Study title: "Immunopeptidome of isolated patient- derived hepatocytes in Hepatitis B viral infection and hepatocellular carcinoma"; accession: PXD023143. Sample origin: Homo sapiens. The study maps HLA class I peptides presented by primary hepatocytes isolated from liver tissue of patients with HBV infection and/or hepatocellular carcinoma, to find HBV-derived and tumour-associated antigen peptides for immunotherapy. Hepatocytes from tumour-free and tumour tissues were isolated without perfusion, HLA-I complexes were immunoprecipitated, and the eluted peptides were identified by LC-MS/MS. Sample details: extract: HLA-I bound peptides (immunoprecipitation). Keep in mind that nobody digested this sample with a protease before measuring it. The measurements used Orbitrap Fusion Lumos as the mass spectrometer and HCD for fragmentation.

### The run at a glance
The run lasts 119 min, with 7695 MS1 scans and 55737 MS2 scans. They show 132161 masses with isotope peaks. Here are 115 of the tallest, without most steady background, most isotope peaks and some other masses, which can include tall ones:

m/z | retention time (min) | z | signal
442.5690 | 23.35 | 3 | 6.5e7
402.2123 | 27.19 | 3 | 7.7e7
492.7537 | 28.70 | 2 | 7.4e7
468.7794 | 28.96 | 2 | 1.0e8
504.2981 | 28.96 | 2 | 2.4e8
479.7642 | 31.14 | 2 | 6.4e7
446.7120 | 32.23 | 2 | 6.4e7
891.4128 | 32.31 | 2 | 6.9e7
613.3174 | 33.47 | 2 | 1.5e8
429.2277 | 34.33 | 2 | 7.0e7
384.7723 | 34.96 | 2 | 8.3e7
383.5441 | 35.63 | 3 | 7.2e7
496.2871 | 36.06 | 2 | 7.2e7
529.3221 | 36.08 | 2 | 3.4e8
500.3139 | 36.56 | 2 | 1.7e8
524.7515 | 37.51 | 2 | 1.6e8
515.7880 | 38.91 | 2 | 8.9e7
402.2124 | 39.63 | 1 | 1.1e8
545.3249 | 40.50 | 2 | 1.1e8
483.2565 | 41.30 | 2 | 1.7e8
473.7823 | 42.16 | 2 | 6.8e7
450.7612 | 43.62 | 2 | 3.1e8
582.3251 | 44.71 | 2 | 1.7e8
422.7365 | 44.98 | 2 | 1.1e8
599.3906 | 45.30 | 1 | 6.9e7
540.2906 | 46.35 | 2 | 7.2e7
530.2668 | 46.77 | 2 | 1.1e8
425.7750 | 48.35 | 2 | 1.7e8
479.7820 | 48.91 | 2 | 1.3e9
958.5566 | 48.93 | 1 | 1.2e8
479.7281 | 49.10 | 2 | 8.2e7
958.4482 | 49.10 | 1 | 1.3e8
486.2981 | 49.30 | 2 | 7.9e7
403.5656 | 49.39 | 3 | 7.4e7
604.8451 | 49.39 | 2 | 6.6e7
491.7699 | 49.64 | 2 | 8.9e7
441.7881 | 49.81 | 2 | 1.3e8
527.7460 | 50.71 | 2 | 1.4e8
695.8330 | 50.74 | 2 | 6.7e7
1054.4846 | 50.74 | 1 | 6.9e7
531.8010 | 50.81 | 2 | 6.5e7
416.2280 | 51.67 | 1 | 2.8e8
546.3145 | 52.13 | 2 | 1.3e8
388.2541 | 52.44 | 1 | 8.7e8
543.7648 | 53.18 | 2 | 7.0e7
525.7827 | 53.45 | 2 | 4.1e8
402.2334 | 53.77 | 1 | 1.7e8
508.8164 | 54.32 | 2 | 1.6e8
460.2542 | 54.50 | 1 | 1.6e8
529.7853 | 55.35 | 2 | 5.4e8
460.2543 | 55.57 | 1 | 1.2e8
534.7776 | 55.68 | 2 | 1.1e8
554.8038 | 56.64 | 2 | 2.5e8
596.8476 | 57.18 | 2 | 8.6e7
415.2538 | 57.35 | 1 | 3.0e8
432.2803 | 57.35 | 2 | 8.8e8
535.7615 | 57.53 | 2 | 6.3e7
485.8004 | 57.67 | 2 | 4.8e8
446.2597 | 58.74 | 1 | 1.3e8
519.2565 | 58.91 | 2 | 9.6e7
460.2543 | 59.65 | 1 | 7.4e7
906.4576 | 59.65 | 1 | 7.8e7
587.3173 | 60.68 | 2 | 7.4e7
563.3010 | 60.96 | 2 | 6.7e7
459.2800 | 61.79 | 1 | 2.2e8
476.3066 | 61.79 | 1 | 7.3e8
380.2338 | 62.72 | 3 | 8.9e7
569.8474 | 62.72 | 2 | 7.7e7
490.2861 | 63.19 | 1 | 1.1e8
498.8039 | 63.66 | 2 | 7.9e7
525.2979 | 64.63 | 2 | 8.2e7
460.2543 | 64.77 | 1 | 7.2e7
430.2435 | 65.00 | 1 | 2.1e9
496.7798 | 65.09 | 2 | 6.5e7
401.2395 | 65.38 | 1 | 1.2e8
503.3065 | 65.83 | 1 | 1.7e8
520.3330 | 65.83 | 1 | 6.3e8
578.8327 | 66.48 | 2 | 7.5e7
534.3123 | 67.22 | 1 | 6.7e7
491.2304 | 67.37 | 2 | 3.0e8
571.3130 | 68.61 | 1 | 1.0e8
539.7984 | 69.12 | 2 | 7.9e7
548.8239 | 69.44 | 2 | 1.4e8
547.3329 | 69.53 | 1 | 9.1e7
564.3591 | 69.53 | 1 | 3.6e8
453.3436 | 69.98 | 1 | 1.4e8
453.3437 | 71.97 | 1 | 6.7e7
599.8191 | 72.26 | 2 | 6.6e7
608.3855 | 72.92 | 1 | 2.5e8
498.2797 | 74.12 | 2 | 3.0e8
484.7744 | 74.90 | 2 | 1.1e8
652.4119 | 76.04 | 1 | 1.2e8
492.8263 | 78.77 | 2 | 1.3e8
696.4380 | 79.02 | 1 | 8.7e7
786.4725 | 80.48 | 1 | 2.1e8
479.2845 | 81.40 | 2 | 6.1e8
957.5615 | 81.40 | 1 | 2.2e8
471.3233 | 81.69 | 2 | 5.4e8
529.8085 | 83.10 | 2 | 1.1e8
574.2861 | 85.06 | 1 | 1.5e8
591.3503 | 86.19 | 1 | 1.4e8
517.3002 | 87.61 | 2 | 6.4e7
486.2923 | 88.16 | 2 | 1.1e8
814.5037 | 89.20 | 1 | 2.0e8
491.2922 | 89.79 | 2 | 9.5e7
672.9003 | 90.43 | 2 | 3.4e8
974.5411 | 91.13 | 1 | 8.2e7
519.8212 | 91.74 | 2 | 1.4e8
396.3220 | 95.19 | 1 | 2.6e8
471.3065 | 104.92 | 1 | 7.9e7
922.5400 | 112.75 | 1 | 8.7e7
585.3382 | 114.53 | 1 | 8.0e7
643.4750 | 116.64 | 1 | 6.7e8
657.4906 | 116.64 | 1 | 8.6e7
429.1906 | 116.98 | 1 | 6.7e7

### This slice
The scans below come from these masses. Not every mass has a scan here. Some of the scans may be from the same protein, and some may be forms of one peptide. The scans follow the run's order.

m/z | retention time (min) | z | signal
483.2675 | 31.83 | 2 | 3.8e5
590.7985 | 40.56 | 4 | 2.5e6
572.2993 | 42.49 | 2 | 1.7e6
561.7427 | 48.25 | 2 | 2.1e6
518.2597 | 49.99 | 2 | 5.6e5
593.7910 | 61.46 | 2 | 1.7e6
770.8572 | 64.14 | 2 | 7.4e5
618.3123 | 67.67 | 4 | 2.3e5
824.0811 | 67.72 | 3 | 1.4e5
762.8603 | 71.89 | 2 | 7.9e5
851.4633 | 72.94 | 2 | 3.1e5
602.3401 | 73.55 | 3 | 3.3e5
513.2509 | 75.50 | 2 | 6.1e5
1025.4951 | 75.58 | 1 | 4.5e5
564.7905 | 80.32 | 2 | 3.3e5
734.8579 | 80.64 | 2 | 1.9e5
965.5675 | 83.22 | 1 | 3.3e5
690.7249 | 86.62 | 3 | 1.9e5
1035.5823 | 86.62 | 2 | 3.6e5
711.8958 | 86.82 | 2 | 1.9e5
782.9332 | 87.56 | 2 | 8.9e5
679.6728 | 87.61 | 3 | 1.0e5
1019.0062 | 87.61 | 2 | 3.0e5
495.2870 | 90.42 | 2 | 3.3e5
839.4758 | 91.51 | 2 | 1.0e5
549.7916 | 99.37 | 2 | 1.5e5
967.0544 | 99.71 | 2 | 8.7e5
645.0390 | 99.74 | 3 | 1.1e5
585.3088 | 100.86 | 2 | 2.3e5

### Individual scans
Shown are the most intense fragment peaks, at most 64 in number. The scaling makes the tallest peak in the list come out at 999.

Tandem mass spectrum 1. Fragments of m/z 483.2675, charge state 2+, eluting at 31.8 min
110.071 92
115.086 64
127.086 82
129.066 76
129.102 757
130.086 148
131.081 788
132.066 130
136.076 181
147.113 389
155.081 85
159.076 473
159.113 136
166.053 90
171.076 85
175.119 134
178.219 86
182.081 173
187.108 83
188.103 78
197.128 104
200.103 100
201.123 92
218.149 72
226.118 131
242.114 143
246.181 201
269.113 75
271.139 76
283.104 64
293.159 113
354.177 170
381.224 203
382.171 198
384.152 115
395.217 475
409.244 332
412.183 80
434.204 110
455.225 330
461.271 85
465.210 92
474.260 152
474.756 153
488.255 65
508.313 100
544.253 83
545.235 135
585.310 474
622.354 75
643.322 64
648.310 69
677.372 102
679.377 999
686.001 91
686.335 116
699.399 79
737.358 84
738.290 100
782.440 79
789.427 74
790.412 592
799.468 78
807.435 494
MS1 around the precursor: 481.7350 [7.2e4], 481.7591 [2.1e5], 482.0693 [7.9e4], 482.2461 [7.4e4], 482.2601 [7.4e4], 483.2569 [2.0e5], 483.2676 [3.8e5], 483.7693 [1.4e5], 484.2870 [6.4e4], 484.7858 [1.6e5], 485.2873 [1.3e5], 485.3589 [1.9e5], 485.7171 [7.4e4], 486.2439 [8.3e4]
Top hit: [Gln->pyro-Glu]-QLRPAQNR (prob. 55%)
From: Pyruvate carboxylase, mitochondrial (PC, P11498), if the peptide is right
Peak annotations: y5 585.310, b3 381.224, parent-NH3^2 474.756, parent-H2O^2 474.260, y1 175.119, y5^2 293.159, a2 197.128, b6 677.372, y4 488.255
Probable co-eluting peptide: SAQGNVYVK, 2+, precursor 483.26. Ions: y1 147.113, b2 159.076, y2 246.181, y3 409.244, y4 508.313, y5 622.354, y6 679.377, y7 807.435

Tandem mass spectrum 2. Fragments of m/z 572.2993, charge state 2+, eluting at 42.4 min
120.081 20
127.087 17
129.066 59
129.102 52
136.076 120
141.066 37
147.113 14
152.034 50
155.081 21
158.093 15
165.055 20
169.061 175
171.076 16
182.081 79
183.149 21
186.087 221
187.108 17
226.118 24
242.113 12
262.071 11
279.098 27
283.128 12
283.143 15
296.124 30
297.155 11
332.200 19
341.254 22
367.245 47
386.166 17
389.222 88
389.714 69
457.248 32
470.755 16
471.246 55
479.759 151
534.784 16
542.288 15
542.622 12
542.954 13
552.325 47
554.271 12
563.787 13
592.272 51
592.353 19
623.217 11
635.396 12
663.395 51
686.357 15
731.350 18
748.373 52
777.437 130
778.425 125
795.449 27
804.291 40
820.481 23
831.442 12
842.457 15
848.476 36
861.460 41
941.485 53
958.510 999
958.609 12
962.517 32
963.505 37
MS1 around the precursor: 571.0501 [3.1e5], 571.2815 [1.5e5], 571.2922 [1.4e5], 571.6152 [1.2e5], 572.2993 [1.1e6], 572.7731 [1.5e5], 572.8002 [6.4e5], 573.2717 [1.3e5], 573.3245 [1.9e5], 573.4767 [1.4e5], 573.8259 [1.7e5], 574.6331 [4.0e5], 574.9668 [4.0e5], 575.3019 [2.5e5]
Top hit: GQPLRPQANY (prob. 99%)
From: Erbin (ERBIN, Q96RT1)
Peak annotations: y8 958.510, b2 186.087, b2-NH3 169.061, y8^2 479.759, b7 777.437, imm(Y) 136.076, b7^2 389.222, y1 182.081, y8-NH3^2 471.246, y8-NH3 941.485, y6 748.373, y5 592.272, int PLRPQA 663.395, b5 552.325, int PLR 367.245, y7 861.460, b8 848.476, b9 962.517, y2 296.124, y2-NH3 279.098, int QP 226.118, a8 820.481, int PLRPQ 592.353, y6-NH3 731.350, b3 283.143, a2 158.093, parent-NH3^2 563.787, b8-NH3 831.442, int PQA 297.155

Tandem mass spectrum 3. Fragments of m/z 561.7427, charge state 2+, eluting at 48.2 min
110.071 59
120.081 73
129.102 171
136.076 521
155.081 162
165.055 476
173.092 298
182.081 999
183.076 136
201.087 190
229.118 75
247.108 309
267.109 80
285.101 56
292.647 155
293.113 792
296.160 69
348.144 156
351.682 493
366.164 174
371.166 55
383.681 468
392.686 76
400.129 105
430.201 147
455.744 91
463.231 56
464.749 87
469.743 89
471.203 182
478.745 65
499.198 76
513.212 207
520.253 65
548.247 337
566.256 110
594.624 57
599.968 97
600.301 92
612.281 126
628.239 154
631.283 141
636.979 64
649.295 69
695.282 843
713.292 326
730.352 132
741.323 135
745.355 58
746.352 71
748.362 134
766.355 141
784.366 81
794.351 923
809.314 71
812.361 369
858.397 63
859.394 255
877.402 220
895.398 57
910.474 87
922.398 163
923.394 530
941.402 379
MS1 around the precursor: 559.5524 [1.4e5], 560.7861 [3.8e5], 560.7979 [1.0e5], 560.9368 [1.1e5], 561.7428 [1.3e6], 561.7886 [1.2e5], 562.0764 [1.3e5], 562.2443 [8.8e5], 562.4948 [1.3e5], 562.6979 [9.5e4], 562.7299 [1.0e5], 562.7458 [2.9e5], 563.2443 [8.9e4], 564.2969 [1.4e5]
Top hit: EALDHM[Oxidation]VEY (prob. 99%)
From: Perilipin-3 (PLIN3, O60664)
Peak annotations: y1 182.081, b7-H2O 794.351, b6-H2O 695.282, y2-H2O 293.113, b8-H2O 923.394, imm(Y) 136.076, b8 941.402, b7 812.361, b5-H2O 548.247, b6 713.292, a2 173.092, b8-CH4SO 877.402, int LDHM[Oxidation] 513.212, b2 201.087, b8^2 471.203, y7 922.398, b6-H2O^2 348.144, b2-H2O 183.076, b7-CH4SO 748.362, b5 566.256, int DHM[Oxidation] 400.129, a7 784.366, int DHM[Oxidation]V 499.198, int LD 229.118, y6 809.314, b3-H2O 296.160, b6-CH4SO 649.295, y7-CH4SO 858.397, imm(H) 110.071, int HM[Oxidation] 285.101

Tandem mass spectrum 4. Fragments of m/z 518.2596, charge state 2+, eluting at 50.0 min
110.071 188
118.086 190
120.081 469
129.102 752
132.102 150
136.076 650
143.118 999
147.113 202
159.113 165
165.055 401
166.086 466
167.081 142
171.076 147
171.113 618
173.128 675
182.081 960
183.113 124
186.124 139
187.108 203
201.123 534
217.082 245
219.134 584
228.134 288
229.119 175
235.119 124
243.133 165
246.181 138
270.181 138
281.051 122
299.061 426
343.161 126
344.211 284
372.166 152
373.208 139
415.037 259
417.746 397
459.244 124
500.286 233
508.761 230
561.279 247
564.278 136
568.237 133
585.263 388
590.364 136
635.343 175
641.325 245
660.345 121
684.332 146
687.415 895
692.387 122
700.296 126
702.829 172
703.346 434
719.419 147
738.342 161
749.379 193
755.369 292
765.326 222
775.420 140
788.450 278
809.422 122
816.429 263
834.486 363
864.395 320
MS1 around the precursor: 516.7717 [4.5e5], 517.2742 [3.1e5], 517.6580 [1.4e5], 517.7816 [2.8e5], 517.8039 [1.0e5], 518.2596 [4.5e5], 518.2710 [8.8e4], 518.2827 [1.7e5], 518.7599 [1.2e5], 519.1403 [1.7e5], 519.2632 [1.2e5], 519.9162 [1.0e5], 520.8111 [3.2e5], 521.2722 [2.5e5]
Top hit: AVVDQQNVY (prob. 99%)
From: Zinc finger and BTB domain-containing protein 7A (ZBTB7A, O95365)
Peak annotations: a2 143.118, y1 182.081, imm(Y) 136.076, b2 171.113, b7 755.369, b6 641.325, b7-NH3 738.342, b3 270.181, int VDQ 343.161

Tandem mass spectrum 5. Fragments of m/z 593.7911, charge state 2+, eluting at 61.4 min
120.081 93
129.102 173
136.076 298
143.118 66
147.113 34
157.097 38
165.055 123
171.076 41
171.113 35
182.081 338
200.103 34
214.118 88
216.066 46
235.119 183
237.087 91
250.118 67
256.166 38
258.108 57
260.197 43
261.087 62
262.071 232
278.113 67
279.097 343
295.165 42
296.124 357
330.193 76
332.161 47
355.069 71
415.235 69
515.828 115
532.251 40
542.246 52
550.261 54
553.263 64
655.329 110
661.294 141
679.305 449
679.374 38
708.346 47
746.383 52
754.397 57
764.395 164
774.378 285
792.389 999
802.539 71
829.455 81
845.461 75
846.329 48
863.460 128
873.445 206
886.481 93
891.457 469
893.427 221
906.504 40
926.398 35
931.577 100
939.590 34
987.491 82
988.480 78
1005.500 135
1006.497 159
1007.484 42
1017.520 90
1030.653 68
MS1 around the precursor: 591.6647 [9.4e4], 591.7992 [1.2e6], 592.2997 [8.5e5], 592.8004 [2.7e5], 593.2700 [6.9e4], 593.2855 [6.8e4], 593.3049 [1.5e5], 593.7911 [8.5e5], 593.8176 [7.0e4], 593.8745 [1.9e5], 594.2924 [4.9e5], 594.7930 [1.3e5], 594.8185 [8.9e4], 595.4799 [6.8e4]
Top hit: HPLSDELVNY (prob. 99%)
From: Cathepsin B (CTSB, P07858)
Peak annotations: b7 792.389, b8 891.457, b6 679.305, y2 296.124, y2-NH3 279.097, y1 182.081, imm(Y) 136.076, b7-H2O 774.378, b8-H2O 873.445, b2 235.119, a7 764.395, b9 13C 1006.497, b6-H2O 661.294, b9 1005.500, a8 863.460, int PLSDEL 655.329, int VN 214.118, b9-H2O 987.491, b9-NH3 988.480, b3-H2O 330.193, y2-H2O 278.113, b5 550.261, int PLSDE 542.246, b5-H2O 532.251

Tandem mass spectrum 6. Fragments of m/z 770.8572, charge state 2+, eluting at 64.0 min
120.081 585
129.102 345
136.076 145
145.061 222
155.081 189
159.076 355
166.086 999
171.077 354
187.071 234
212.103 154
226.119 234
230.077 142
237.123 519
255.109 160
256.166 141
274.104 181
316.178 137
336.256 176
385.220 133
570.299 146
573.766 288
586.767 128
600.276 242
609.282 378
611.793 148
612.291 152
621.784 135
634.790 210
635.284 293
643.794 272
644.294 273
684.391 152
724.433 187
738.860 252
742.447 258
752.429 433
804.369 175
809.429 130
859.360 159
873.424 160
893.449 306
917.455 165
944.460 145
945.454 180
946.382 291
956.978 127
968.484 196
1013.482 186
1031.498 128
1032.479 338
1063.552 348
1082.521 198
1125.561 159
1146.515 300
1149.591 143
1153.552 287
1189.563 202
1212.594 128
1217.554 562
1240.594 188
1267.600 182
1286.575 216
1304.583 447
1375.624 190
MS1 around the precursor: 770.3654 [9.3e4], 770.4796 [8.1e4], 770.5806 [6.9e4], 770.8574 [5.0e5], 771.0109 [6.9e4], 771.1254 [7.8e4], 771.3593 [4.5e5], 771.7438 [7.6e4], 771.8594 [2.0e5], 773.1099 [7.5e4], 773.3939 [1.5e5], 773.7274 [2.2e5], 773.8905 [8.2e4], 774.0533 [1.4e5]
Top hit: SGEGM[Oxidation]GIRLDNASAF (prob. 99%)
From: Pyruvate carboxylase, mitochondrial (PC, P11498)
Peak annotations: y1 166.086, imm(F) 120.081, b12 1217.554, y2 237.123, b13 1304.583, b12^2 609.282, int AS 159.076, y10 1063.552, b10 1032.479, y8 893.449, b11 1146.515, b11^2 573.766, b12-CH4SO 1153.552, b13-H2O^2 13C 644.294, b13-H2O^2 643.794, parent-CH4SO^2 738.860, b12-H2O^2 600.276, int GE 187.071, b2 145.061, b13-H2O 1286.575, a12 1189.563, b11-CH4SO 1082.521, b10-CH4SO 968.484, b14 1375.624, b13-CH4SO 1240.594, y12 1267.600, b3 274.104, b8 804.369, b9 917.455, int DN 230.077, int RLD 385.220

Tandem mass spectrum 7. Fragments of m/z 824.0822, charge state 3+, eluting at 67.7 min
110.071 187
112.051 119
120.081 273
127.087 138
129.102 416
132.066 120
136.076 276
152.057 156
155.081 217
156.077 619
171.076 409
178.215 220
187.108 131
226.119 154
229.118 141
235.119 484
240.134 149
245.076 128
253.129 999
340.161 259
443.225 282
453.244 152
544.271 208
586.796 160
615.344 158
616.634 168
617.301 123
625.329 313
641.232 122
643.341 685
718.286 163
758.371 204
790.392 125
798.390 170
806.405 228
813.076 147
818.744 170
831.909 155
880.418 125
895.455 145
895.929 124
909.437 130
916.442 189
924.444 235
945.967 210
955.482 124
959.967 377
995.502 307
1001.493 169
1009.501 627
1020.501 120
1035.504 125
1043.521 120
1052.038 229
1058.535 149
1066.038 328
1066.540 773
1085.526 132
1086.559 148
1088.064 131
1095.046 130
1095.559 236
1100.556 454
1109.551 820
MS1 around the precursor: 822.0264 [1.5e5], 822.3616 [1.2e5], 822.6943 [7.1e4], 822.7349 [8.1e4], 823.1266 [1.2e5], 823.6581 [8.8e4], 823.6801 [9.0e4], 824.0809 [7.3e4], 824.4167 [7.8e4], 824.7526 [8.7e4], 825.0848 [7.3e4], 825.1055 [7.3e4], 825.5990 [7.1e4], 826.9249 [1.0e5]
Top hit: RSGEGMGIRLDNASAFQGAVISPH (prob. 90%)
From: Pyruvate carboxylase, mitochondrial (PC, P11498)
Peak annotations: y2 253.129, b22^2 1109.551, b21^2 13C 1066.540, b20^2 1009.501, y1 156.077, y2-H2O 235.119, b22-H2O^2 1100.556, b19^2 959.967, b21^2 1066.038, imm(F) 120.081, y3 340.161, y11-H2O 1095.559, b18^2 924.444, b15^2 758.371, imm(H) 110.071, b11^2 586.796, b16^2 831.909, y4 453.244, int LD 229.118, y21^2 1085.526, b17^2 895.929

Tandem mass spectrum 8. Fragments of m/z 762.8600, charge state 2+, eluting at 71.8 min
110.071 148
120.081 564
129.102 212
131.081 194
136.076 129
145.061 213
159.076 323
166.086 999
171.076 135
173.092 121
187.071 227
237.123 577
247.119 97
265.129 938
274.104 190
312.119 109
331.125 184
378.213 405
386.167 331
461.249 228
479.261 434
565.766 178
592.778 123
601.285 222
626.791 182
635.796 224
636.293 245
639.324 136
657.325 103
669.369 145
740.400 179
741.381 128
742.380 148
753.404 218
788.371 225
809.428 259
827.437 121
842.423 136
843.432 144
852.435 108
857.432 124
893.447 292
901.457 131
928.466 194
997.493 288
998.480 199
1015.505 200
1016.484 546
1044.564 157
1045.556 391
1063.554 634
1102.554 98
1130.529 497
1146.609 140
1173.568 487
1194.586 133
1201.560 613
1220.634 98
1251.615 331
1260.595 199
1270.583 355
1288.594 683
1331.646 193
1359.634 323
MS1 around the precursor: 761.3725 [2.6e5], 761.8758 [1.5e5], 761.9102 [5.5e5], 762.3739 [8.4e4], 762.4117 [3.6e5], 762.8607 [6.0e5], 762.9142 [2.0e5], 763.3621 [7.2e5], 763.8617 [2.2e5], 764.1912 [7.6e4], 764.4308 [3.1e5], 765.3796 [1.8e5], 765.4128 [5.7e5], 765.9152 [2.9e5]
Against scan 6, the neutral mass is about 15.99 Da lighter. Shared peaks include scan 6's b2, b3, y1, y2, y8 and y10. Moved by the same mass, divided by the ion's charge: that scan's b8 to 788.371, b9 to 901.457, b10 to 1016.484, b11 to 1130.529, b11^2 to 565.766.
Top hit: SGEGMGIRLDNASAF (prob. 99%)
From: Pyruvate carboxylase, mitochondrial (PC, P11498)
Peak annotations: y1 166.086, b13 1288.594, y10 1063.554, b12 1201.560, y2 237.123, imm(F) 120.081, b10 1016.484, b11 1130.529, a12 1173.568, b13-H2O 1270.583, y12 1251.615, b14 1359.634, int AS 159.076, y8 893.447, b13-NH3^2 636.293, int GE 187.071, b8 788.371, b13-H2O^2 635.796, b12^2 601.285, b2 145.061, b10-H2O 998.480, a13 1260.595, int AS-CO 131.081, b3 274.104, b4 331.125, b11^2 565.766, y11 1194.586, b9 901.457

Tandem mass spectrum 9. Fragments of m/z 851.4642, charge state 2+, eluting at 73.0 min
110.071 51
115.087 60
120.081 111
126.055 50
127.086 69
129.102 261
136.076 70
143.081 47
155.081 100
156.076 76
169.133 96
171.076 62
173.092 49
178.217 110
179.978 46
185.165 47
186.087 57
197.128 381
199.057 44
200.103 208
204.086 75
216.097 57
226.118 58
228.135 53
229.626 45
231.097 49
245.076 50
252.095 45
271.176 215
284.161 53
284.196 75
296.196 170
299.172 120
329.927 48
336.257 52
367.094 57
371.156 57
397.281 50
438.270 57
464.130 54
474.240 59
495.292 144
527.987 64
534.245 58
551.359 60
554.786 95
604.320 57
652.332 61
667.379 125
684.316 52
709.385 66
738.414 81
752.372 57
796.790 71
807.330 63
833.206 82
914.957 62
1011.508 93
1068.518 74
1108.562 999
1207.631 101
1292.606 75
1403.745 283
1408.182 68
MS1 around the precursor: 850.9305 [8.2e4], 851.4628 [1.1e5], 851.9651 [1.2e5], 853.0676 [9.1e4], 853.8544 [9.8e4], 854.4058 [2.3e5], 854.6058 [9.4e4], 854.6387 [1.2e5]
Top hit: AAGVPVVPGTDAPITSLH (prob. 99%)
From: Pyruvate carboxylase, mitochondrial (PC, P11498)
Peak annotations: y11 1108.562, y14 1403.745, a4 271.176, b3 200.103, int VPV 296.196, b6 495.292, y6 667.379, b4 299.172, y12 1207.631, y11^2 554.786, y10 1011.508, y7 738.414, y1 156.076, a2 115.087, y12^2 604.320, int PGTD 371.156, int AGV 228.135, imm(H) 110.071, b2 143.081

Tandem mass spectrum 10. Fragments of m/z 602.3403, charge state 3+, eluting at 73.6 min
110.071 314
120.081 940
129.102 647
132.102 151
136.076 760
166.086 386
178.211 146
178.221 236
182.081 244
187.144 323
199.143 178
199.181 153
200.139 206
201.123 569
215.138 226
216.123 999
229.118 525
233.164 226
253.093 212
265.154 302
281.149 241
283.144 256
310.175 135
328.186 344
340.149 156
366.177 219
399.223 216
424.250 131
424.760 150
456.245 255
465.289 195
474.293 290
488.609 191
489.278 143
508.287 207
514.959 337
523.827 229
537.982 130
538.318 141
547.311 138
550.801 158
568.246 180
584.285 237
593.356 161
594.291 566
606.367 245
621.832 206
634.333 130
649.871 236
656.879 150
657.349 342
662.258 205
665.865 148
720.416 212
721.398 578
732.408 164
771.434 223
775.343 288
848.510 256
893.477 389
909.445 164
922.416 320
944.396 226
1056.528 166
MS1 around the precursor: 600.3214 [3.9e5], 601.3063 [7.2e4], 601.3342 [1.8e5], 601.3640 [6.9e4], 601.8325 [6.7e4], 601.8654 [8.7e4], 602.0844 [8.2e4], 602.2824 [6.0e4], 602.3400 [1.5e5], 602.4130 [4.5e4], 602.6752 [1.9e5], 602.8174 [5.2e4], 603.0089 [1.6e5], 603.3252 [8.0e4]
Top hit: DIIHDPGRGAPLAKVVF (prob. 99%)
From: Large ribosomal subunit protein uL2 (RPL8, P62917)
Peak annotations: imm(F) 120.081, b14^2 721.398, a2 201.123, b5 594.291, b2 229.118, y1 166.086, b13^2 657.349, imm(H) 110.071, y2 265.154, y12^2 606.367, int IHD 366.177, b12^2 621.832, y14^3 488.609, y14^2 732.408

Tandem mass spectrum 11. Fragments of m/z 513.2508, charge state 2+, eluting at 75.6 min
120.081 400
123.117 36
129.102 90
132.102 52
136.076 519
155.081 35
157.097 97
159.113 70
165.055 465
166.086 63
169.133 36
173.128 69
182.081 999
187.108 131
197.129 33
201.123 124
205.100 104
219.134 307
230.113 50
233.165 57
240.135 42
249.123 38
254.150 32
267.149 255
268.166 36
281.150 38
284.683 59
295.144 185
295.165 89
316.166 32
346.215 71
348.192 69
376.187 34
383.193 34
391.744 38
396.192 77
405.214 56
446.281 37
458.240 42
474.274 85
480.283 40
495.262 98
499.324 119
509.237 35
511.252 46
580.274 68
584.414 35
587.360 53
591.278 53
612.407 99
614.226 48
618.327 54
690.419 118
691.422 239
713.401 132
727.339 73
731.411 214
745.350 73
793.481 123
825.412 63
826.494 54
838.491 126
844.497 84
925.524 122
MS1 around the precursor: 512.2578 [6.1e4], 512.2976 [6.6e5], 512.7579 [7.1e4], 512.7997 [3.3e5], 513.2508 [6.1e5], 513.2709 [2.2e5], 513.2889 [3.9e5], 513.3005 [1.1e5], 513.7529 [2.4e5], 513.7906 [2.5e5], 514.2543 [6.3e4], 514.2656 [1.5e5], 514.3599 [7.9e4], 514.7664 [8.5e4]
Top hit: GPVEGAFSVY (prob. 99%)
From: Cathepsin B (CTSB, P07858)
Peak annotations: y1 182.081, imm(Y) 136.076, imm(F) 120.081, b8 745.350, b8-H2O 727.339, int AFSV 405.214, b6 511.252, y2 281.150, b2 155.081, b4 383.193, b3 254.150

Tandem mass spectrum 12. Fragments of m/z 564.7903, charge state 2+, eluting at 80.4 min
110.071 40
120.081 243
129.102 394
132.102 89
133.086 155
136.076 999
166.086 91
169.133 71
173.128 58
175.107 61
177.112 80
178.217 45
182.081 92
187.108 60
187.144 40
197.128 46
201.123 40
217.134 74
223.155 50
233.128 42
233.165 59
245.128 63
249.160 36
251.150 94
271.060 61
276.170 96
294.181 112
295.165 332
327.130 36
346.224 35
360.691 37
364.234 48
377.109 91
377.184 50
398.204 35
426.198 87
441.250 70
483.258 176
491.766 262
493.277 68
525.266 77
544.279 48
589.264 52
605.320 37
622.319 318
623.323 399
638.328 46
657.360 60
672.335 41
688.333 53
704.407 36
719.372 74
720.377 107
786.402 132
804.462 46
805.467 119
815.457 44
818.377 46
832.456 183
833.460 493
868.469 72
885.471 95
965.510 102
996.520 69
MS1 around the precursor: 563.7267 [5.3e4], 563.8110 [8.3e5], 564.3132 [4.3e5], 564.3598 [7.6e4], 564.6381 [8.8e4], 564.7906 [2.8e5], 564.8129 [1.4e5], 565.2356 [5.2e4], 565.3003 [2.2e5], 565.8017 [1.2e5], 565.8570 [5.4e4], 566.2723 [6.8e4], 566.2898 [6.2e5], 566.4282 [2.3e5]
Top hit: YPDNVVFKF (prob. 99%)
From: Pyruvate carboxylase, mitochondrial (PC, P11498)
Peak annotations: imm(Y) 136.076, imm(F) 120.081, y8^2 483.258, y2 294.181, y8 965.510, y2-H2O 276.170, y1 166.086, int PDNV 426.198, int PDNVV 525.266, y3 441.250, b6 688.333, b5 589.264, b7-NH3 818.377, a2 233.128, int PDNVVF 672.335, int PDN 327.130
Probable co-eluting peptide: HLLEEPIYL, 2+, precursor 563.81. Ions: y1 132.102, b2 251.150, y2 295.165, b3 364.234, b4 493.277, b5 622.319, b6 719.372, b7 832.456

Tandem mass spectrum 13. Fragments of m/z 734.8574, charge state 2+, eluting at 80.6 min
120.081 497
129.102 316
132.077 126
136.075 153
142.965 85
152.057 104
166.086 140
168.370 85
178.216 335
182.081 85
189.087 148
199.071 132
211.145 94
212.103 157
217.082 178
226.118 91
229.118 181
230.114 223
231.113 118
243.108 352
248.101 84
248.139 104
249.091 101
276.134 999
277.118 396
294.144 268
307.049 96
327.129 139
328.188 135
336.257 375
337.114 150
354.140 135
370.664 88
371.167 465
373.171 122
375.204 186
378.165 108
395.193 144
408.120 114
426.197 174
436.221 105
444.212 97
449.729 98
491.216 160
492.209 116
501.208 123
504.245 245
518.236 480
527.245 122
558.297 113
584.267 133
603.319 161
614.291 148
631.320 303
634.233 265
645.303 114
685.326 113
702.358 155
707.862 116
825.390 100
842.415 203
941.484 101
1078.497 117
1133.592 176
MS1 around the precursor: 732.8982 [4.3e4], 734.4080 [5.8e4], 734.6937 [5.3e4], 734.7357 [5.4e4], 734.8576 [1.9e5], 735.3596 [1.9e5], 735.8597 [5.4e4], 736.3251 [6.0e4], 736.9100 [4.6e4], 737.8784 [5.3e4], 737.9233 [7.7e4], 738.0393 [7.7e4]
Top hit: NQQFLAGTVDTQF (prob. 99%)
From: Pyruvate carboxylase, mitochondrial (PC, P11498)
Peak annotations: y2-H2O 276.134, imm(F) 120.081, b4 518.236, b3 371.167, y2-NH3 277.118, b2 243.108, b5 631.320, y2 294.144, int AGT 230.114, b8-H2O 842.415, int AGT-H2O 212.103, b6 702.358, b5-NH3 614.291, y3 395.193, y1 166.086, b3-NH3 354.140, b4-NH3 501.208, int GTVD 373.171, y4-H2O 492.209, b6-NH3 685.326, y3-NH3 378.165, b9-H2O 941.484, int VDTQ 444.212

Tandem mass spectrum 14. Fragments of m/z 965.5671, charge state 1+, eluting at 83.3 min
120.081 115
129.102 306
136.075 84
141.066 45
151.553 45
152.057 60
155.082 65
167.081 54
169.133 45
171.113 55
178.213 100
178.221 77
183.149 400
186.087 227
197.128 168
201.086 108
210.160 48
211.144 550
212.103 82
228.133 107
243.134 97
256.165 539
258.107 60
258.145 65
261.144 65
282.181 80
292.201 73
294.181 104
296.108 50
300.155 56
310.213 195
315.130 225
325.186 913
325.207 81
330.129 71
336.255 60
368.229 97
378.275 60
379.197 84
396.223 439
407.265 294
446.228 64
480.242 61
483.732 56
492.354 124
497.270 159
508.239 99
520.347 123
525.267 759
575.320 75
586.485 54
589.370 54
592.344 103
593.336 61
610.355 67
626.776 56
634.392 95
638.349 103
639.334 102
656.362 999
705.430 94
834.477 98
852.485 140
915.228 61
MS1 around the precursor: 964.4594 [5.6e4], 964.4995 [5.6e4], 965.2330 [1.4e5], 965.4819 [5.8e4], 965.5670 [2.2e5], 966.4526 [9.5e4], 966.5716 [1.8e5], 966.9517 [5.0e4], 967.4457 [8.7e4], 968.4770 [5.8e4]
Top hit: IPVPINAEL (prob. 99%)
From: TATA-binding protein-associated factor 172 (BTAF1, O14981)
Peak annotations: y6 656.362, int PIN 325.186, int PINAE 525.267, b2 211.144, int PINA 396.223, a2 183.149, b4 407.265, int NAE 315.130, b3 310.213, y8 852.485, a5 492.354, b5 520.347, int PVP 294.181, int PVPINA 592.344, y6-H2O 638.349, y6-NH3 639.334, b8 834.477, y2-H2O 243.134, b6 634.392, b7 705.430, y2 261.144, y4 446.228

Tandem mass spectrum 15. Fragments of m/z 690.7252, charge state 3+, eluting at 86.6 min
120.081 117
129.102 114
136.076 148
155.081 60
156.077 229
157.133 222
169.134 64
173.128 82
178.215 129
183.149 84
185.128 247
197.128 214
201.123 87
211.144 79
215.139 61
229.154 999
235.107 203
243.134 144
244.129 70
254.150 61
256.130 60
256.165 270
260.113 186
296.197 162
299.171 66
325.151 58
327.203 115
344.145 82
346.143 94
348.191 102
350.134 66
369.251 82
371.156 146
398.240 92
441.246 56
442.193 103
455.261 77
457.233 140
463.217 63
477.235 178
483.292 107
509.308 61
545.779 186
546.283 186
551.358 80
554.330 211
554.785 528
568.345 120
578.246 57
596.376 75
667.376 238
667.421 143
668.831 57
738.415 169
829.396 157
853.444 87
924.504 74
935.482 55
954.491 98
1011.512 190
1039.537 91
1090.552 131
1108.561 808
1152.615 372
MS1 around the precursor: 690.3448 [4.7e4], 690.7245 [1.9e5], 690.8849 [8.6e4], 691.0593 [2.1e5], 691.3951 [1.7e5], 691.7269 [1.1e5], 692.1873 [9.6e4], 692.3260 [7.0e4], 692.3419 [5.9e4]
Against scan 9, this peptide measures about 368.24 Da heavier. The peaks in common include scan 9's y1, y6, y7, y10, y11 and y11^2. Moved by the same mass: that scan's b3 to 568.345 (b7 here), b4 to 667.421 (b8 here).
Top hit: AIAIAAGVPVVPGTDAPITSLH (prob. 99%)
From: Pyruvate carboxylase, mitochondrial (PC, P11498)
Peak annotations: y11 1108.561, y11^2 554.785, b3 256.165, b2 185.128, y6 667.376, y1 156.077, a2 157.133, y10 1011.512, y11-H2O^2 13C 546.283, y11-H2O^2 545.779, y7 738.415, int VPV 296.197, int PGTD 371.156, b8 667.421, y11-H2O 1090.552, b7 568.345, int AIAA 327.203, int PGTDA 442.193, y9 954.491, y8 853.444, b4 369.251, int AAGV 299.171, int GVP 254.150, int PGT 256.130

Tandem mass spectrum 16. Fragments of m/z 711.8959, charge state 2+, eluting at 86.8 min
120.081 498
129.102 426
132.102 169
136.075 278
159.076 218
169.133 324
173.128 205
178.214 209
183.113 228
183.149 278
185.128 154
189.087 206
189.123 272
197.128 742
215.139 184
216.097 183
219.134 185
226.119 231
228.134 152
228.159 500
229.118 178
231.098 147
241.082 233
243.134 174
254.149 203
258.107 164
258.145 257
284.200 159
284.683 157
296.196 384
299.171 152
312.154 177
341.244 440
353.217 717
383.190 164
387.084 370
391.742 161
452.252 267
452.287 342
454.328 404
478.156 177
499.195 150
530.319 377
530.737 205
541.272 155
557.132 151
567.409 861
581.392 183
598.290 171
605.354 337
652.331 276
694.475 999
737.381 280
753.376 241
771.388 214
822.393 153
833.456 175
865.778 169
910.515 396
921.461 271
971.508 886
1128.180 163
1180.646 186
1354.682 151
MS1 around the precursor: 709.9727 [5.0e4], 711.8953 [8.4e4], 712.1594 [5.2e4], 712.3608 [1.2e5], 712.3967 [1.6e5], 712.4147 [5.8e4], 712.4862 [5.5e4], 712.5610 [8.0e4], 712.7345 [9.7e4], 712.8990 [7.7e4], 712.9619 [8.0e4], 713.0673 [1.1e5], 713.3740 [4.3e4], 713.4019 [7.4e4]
Top hit: GVPVVPGTDAPITSL (prob. 90%)
From: Pyruvate carboxylase, mitochondrial (PC, P11498)
Peak annotations: y10 971.508, b4 353.217, a2 129.102, y5 530.319, b5 452.287, b3 254.149, y2 219.134, y1 132.102

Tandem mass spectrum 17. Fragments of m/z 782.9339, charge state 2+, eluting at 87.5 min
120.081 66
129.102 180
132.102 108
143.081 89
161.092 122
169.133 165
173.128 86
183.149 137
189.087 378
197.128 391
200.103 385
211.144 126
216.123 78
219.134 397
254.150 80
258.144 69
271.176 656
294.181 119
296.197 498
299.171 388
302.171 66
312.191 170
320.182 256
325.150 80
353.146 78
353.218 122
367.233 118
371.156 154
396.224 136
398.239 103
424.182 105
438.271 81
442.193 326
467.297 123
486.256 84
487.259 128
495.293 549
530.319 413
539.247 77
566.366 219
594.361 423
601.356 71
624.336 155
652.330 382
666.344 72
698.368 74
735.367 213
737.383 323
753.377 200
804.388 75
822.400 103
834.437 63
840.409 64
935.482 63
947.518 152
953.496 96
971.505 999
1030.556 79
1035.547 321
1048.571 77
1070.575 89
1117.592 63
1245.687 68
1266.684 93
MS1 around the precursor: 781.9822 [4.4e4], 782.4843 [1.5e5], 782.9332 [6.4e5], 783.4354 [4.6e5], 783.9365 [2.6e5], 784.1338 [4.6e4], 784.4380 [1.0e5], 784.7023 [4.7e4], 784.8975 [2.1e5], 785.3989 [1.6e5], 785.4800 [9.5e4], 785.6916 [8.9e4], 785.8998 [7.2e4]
Relative to scan 9, this peptide measures about 137.06 Da lighter. The peaks in common include that scan's b2, b3, b4 and b6. Moved by the same mass: that scan's y6 to 530.319 (y5 here), y7 to 601.356 (y6 here), y11 to 971.505 (y10 here), y12 to 1070.575 (y11 here), y14 to 1266.684 (y13 here).
Top hit: AAGVPVVPGTDAPITSL (prob. 99%)
From: Pyruvate carboxylase, mitochondrial (PC, P11498)
Peak annotations: y10 971.505, a4 271.176, b6 495.293, int VPV 296.197, b7 594.361, y5 530.319, y2 219.134, int VP 197.128, b4 299.171, b3 200.103, int TS 189.087, int PGTDA 442.193, b12 1035.547, y3 320.182, a7 566.366, int PIT 312.191, int VP-CO 169.133, int PGTD 371.156, int PI-CO 183.149, b5 396.224, int PI 211.144, a6 467.297, int GVPV 353.218, int TS-CO 161.092, int PIT-H2O 294.181, y1 132.102, y10-H2O 953.496, y13 1266.684, y11 1070.575, b2 143.081, int GVP 254.150, int PGTDAP 539.247, y7-H2O 698.368, y6 601.356, b14 1245.687, y3-H2O 302.171

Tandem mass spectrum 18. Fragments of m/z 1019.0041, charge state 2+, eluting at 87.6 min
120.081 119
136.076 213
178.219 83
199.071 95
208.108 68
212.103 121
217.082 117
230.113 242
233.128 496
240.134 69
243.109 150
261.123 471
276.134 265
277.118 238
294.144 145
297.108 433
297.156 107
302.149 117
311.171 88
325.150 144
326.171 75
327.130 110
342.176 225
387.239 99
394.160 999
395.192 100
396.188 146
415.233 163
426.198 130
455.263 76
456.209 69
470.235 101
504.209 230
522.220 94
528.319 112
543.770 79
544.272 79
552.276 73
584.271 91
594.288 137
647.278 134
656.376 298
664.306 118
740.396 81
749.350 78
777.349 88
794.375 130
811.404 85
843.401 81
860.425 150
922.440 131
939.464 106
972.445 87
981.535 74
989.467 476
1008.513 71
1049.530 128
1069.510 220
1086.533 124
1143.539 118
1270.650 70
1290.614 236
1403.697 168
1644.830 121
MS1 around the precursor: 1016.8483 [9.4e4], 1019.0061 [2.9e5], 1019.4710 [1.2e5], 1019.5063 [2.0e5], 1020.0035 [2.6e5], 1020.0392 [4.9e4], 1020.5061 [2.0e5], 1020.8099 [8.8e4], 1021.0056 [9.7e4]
Compared with scan 13, the neutral mass is about 568.29 Da heavier. Recurring here: that scan's y2 and y3. Shifted by that mass: that scan's b2 to 811.404 (b7 here), b3 to 939.464 (b8 here), b4 to 1086.533 (b9 here), b6 to 1270.650 (b11 here).
Top hit: QNVLNNQQFLAGTVDTQF (prob. 99%)
From: Pyruvate carboxylase, mitochondrial (PC, P11498)
Peak annotations: y2-H2O 276.134, int AGT 230.113, y2-NH3 277.118, b3 342.176, b9-NH3 1069.510, b2 243.109, y2 294.144, b3-NH3 325.150, b8-NH3 922.440, b7-NH3 794.375, b9 1086.533, int AGT-H2O 212.103, imm(F) 120.081, b8 939.464, int LNNQ 470.235, y3 395.192, b7 811.404, y7-H2O 749.350, b4 455.263, b5-NH3 552.276, b11 1270.650

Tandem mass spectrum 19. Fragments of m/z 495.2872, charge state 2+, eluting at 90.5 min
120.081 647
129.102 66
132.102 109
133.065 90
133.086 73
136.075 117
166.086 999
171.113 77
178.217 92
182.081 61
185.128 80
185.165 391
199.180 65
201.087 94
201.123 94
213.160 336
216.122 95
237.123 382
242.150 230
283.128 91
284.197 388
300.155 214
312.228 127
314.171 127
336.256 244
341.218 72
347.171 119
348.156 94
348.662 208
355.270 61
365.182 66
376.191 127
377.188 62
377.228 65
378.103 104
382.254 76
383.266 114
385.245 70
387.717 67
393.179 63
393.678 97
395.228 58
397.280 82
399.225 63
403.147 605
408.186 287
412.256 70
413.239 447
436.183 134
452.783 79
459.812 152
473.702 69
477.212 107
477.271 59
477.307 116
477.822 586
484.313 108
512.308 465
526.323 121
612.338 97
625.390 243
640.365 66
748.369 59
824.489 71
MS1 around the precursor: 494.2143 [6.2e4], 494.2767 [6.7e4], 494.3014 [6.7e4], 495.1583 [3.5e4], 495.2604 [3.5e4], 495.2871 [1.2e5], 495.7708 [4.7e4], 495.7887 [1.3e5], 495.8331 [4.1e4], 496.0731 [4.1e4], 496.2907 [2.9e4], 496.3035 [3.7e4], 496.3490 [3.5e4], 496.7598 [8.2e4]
Top hit: VLAEVIQAF (prob. 99%)
From: Protein C10 (C12orf57, Q99622)
Peak annotations: y1 166.086, imm(F) 120.081, b5 512.308, b4 413.239, a2 185.165, b3 284.197, y2 237.123, b2 213.160, b6 625.390, int IQ 242.150, int AEV 300.155, int LAE 314.171, y3-H2O 347.171, a5 484.313, int AE 201.087, y3-NH3 348.156, int LA 185.128, int VIQ 341.218, b8 824.489, a4 385.245, int VIQA 412.256, y3 365.182, b4-H2O 395.228

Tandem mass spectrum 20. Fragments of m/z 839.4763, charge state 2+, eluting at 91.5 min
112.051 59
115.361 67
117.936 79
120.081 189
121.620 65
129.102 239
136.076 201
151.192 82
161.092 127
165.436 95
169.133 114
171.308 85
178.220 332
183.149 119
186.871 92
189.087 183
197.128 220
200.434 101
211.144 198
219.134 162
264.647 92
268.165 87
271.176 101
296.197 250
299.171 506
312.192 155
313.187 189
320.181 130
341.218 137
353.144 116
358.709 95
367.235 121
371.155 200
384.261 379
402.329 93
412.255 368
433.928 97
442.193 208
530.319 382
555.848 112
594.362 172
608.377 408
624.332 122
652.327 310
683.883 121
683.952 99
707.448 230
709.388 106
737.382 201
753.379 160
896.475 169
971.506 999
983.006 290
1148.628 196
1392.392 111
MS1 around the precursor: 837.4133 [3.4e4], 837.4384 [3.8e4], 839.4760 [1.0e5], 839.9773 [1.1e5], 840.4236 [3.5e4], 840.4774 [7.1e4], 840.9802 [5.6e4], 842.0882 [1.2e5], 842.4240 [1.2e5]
Against scan 17, this peptide measures about 113.08 Da heavier. Recurring here: scan 17's y2, y3, y5 and y10. Moved by the same mass: that scan's b3 to 313.187 (b4 here), b4 to 412.255 (b5 here), b6 to 608.377 (b7 here), b7 to 707.448 (b8 here), b12 to 1148.628 (b13 here).
Top hit: IAAGVPVVPGTDAPITSL (prob. 90%)
From: Pyruvate carboxylase, mitochondrial (PC, P11498)
Peak annotations: y10 971.506, int AAGV 299.171, b7 608.377, y5 530.319, a5 384.261, b5 412.255, int VPV 296.197, b8 707.448, int PGTDA 442.193, int PGTD 371.155, b13 1148.628, b4 313.187, y2 219.134, int PIT 312.192, y3 320.181

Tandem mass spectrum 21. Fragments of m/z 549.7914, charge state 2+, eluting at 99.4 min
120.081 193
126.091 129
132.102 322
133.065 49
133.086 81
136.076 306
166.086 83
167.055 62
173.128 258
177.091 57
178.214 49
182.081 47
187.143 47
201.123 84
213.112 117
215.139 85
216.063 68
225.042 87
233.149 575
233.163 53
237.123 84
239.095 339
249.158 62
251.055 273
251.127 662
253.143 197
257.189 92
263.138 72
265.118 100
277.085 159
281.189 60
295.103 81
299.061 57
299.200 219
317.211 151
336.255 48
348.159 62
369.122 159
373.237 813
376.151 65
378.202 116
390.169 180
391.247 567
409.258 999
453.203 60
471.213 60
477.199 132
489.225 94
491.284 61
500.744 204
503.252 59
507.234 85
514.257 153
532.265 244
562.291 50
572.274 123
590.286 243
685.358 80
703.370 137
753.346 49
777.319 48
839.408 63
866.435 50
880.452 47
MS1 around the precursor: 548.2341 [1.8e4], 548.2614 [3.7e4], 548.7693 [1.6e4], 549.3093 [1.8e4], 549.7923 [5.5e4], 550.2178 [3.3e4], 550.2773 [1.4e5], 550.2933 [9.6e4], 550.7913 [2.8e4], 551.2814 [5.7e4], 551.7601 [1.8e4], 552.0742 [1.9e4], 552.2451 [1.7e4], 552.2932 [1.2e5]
Top hit: SLM[Oxidation]EILYTL (prob. 99%)
From: Conserved oligomeric Golgi complex subunit 7 (COG7, P83436)
Peak annotations: y2 233.149, y1 132.102, imm(Y) 136.076, a2 173.128, b5 590.286, int LM[Oxidation]E 390.169, b6 703.370, b4 477.199, b5-H2O 572.274, y3-H2O 378.202, y2-H2O 215.139, b2 201.123, b6-H2O 685.358, b3 348.159, y4-H2O 491.284, int LM[Oxidation]EI 503.252, a5 562.291, b7 866.435, y7-H2O 880.452

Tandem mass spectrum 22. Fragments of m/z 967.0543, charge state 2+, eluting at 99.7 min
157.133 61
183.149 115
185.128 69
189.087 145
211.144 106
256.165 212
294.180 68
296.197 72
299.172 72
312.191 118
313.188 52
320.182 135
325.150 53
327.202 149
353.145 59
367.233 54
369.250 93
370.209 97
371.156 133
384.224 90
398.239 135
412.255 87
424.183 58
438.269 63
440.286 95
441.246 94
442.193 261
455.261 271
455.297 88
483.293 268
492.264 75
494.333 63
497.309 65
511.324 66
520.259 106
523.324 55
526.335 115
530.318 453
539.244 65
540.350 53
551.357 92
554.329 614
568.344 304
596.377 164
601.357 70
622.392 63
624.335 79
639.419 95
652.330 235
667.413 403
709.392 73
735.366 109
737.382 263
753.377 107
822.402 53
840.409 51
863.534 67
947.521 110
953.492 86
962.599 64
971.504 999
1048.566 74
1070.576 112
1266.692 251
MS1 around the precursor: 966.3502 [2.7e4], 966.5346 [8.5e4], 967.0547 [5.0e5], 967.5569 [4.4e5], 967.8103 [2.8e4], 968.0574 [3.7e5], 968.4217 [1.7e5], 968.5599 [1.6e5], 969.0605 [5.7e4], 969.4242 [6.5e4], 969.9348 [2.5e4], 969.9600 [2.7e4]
Against scan 15, the neutral mass is about 137.06 Da lighter. The peaks in common include that scan's b2, b3, b4, b7 and b8. Shifted by that mass: that scan's y6 to 530.318 (y5 here), y7 to 601.357 (y6 here), y11 to 971.504 (y10 here).
Top hit: AIAIAAGVPVVPGTDAPITSL (prob. 99%)
From: Pyruvate carboxylase, mitochondrial (PC, P11498)
Peak annotations: y10 971.504, y5 530.318, b8 667.413, b7 568.344, int PGTDA 442.193, y13 1266.692, b3 256.165, int AIAA 327.202, y3 320.182, int PGTD 371.156, int PIT 312.191, y11 1070.576, a8 639.419, b5 440.286, b4 369.250, y10-H2O 953.492, int VPV 296.197, int AAGV 299.172, y6 601.357, b2 185.128, int PIT-H2O 294.180, b10 863.534, b6 511.324, int PGTDAP 539.244, b11 962.599, a2 157.133, a7 540.350, int IAAG 313.188

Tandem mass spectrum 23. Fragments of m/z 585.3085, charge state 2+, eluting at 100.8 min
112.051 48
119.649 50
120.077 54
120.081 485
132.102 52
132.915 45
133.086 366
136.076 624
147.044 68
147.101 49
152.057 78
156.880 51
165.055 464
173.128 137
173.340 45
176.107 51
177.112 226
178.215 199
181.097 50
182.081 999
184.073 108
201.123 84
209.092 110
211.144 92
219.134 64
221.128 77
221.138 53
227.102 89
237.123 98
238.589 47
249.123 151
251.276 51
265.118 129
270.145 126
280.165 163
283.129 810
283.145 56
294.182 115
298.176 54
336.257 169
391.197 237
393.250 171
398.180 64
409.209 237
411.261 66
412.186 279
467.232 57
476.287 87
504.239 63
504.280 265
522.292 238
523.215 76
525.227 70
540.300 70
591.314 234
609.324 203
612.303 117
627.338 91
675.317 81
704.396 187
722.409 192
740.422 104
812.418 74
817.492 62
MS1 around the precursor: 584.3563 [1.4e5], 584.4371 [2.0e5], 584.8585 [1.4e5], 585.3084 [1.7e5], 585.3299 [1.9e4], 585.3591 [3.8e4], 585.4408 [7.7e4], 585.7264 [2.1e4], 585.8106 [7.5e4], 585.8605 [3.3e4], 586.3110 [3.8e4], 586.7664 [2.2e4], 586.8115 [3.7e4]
Top hit: EPLSISIFTY (prob. 99%)
From: S-adenosylmethionine synthase isoform type-1 (MAT1A, Q00266)
Peak annotations: y1 182.081, y2 283.129, imm(Y) 136.076, imm(F) 120.081, y3-H2O 412.186, b5-H2O 522.292, b4-H2O 409.209, b6-H2O 609.324, b7-H2O 722.409, int PLS-H2O 280.165, int FT 249.123, int LS-CO 173.128, y2-H2O 265.118, y5-H2O 612.303, b2-H2O 209.092, b7 740.422, int PL 211.144, b6 627.338, b2 227.102, int LS 201.123, int FT-CO 221.128, y7-H2O 812.418, b5 540.300, int PLSI 411.261, int PLS 298.176

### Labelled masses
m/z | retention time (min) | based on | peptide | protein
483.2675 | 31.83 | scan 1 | [Gln->pyro-Glu]-QLRPAQNR (uncertain) | PC, if the peptide is right
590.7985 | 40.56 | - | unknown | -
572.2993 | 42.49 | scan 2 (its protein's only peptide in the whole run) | GQPLRPQANY | ERBIN (rests on one peptide)
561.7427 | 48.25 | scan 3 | EALDHM[Oxidation]VEY | PLIN3
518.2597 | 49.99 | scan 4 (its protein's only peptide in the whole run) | AVVDQQNVY | ZBTB7A (rests on one peptide)
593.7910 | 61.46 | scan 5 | HPLSDELVNY | CTSB
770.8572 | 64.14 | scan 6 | SGEGM[Oxidation]GIRLDNASAF | PC
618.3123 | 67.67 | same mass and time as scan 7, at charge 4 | RSGEGMGIRLDNASAFQGAVISPH | PC
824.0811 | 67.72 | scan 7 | RSGEGMGIRLDNASAFQGAVISPH | PC
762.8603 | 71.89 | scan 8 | SGEGMGIRLDNASAF | PC
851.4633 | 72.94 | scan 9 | AAGVPVVPGTDAPITSLH | PC
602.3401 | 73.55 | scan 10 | DIIHDPGRGAPLAKVVF | RPL8
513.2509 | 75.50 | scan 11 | GPVEGAFSVY | CTSB
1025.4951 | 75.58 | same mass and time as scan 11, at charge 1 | GPVEGAFSVY | CTSB
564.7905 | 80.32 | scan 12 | YPDNVVFKF | PC
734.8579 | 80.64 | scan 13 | NQQFLAGTVDTQF | PC
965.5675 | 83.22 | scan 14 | IPVPINAEL | BTAF1
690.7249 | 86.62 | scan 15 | AIAIAAGVPVVPGTDAPITSLH | PC
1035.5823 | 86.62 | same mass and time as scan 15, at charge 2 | AIAIAAGVPVVPGTDAPITSLH | PC
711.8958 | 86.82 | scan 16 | GVPVVPGTDAPITSL | PC
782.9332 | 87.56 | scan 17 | AAGVPVVPGTDAPITSL | PC
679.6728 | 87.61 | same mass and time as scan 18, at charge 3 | QNVLNNQQFLAGTVDTQF | PC
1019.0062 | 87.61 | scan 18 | QNVLNNQQFLAGTVDTQF | PC
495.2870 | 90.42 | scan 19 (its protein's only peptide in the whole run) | VLAEVIQAF | C12orf57 (rests on one peptide)
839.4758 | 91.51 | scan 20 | IAAGVPVVPGTDAPITSL | PC
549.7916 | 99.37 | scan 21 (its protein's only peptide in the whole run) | SLM[Oxidation]EILYTL | COG7 (rests on one peptide)
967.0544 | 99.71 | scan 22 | AIAIAAGVPVVPGTDAPITSL | PC
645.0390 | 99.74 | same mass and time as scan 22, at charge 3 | AIAIAAGVPVVPGTDAPITSL | PC
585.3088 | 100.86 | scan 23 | EPLSISIFTY | MAT1A

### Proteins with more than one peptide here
- Scans 5 and 11: 2 peptides of Cathepsin B (CTSB, P07858). These scans cover residues 24-33 and 247-256 of its 339 residues.
- Scans 6, 7, 8, 9, 12, 13, 15, 16, 17, 18, 20 and 22: 11 peptides of Pyruvate carboxylase, mitochondrial (PC, P11498). These scans cover residues 157-178, 398-421, 463-480 and 654-662 of its 1178 residues. Scan 1 may belong here too.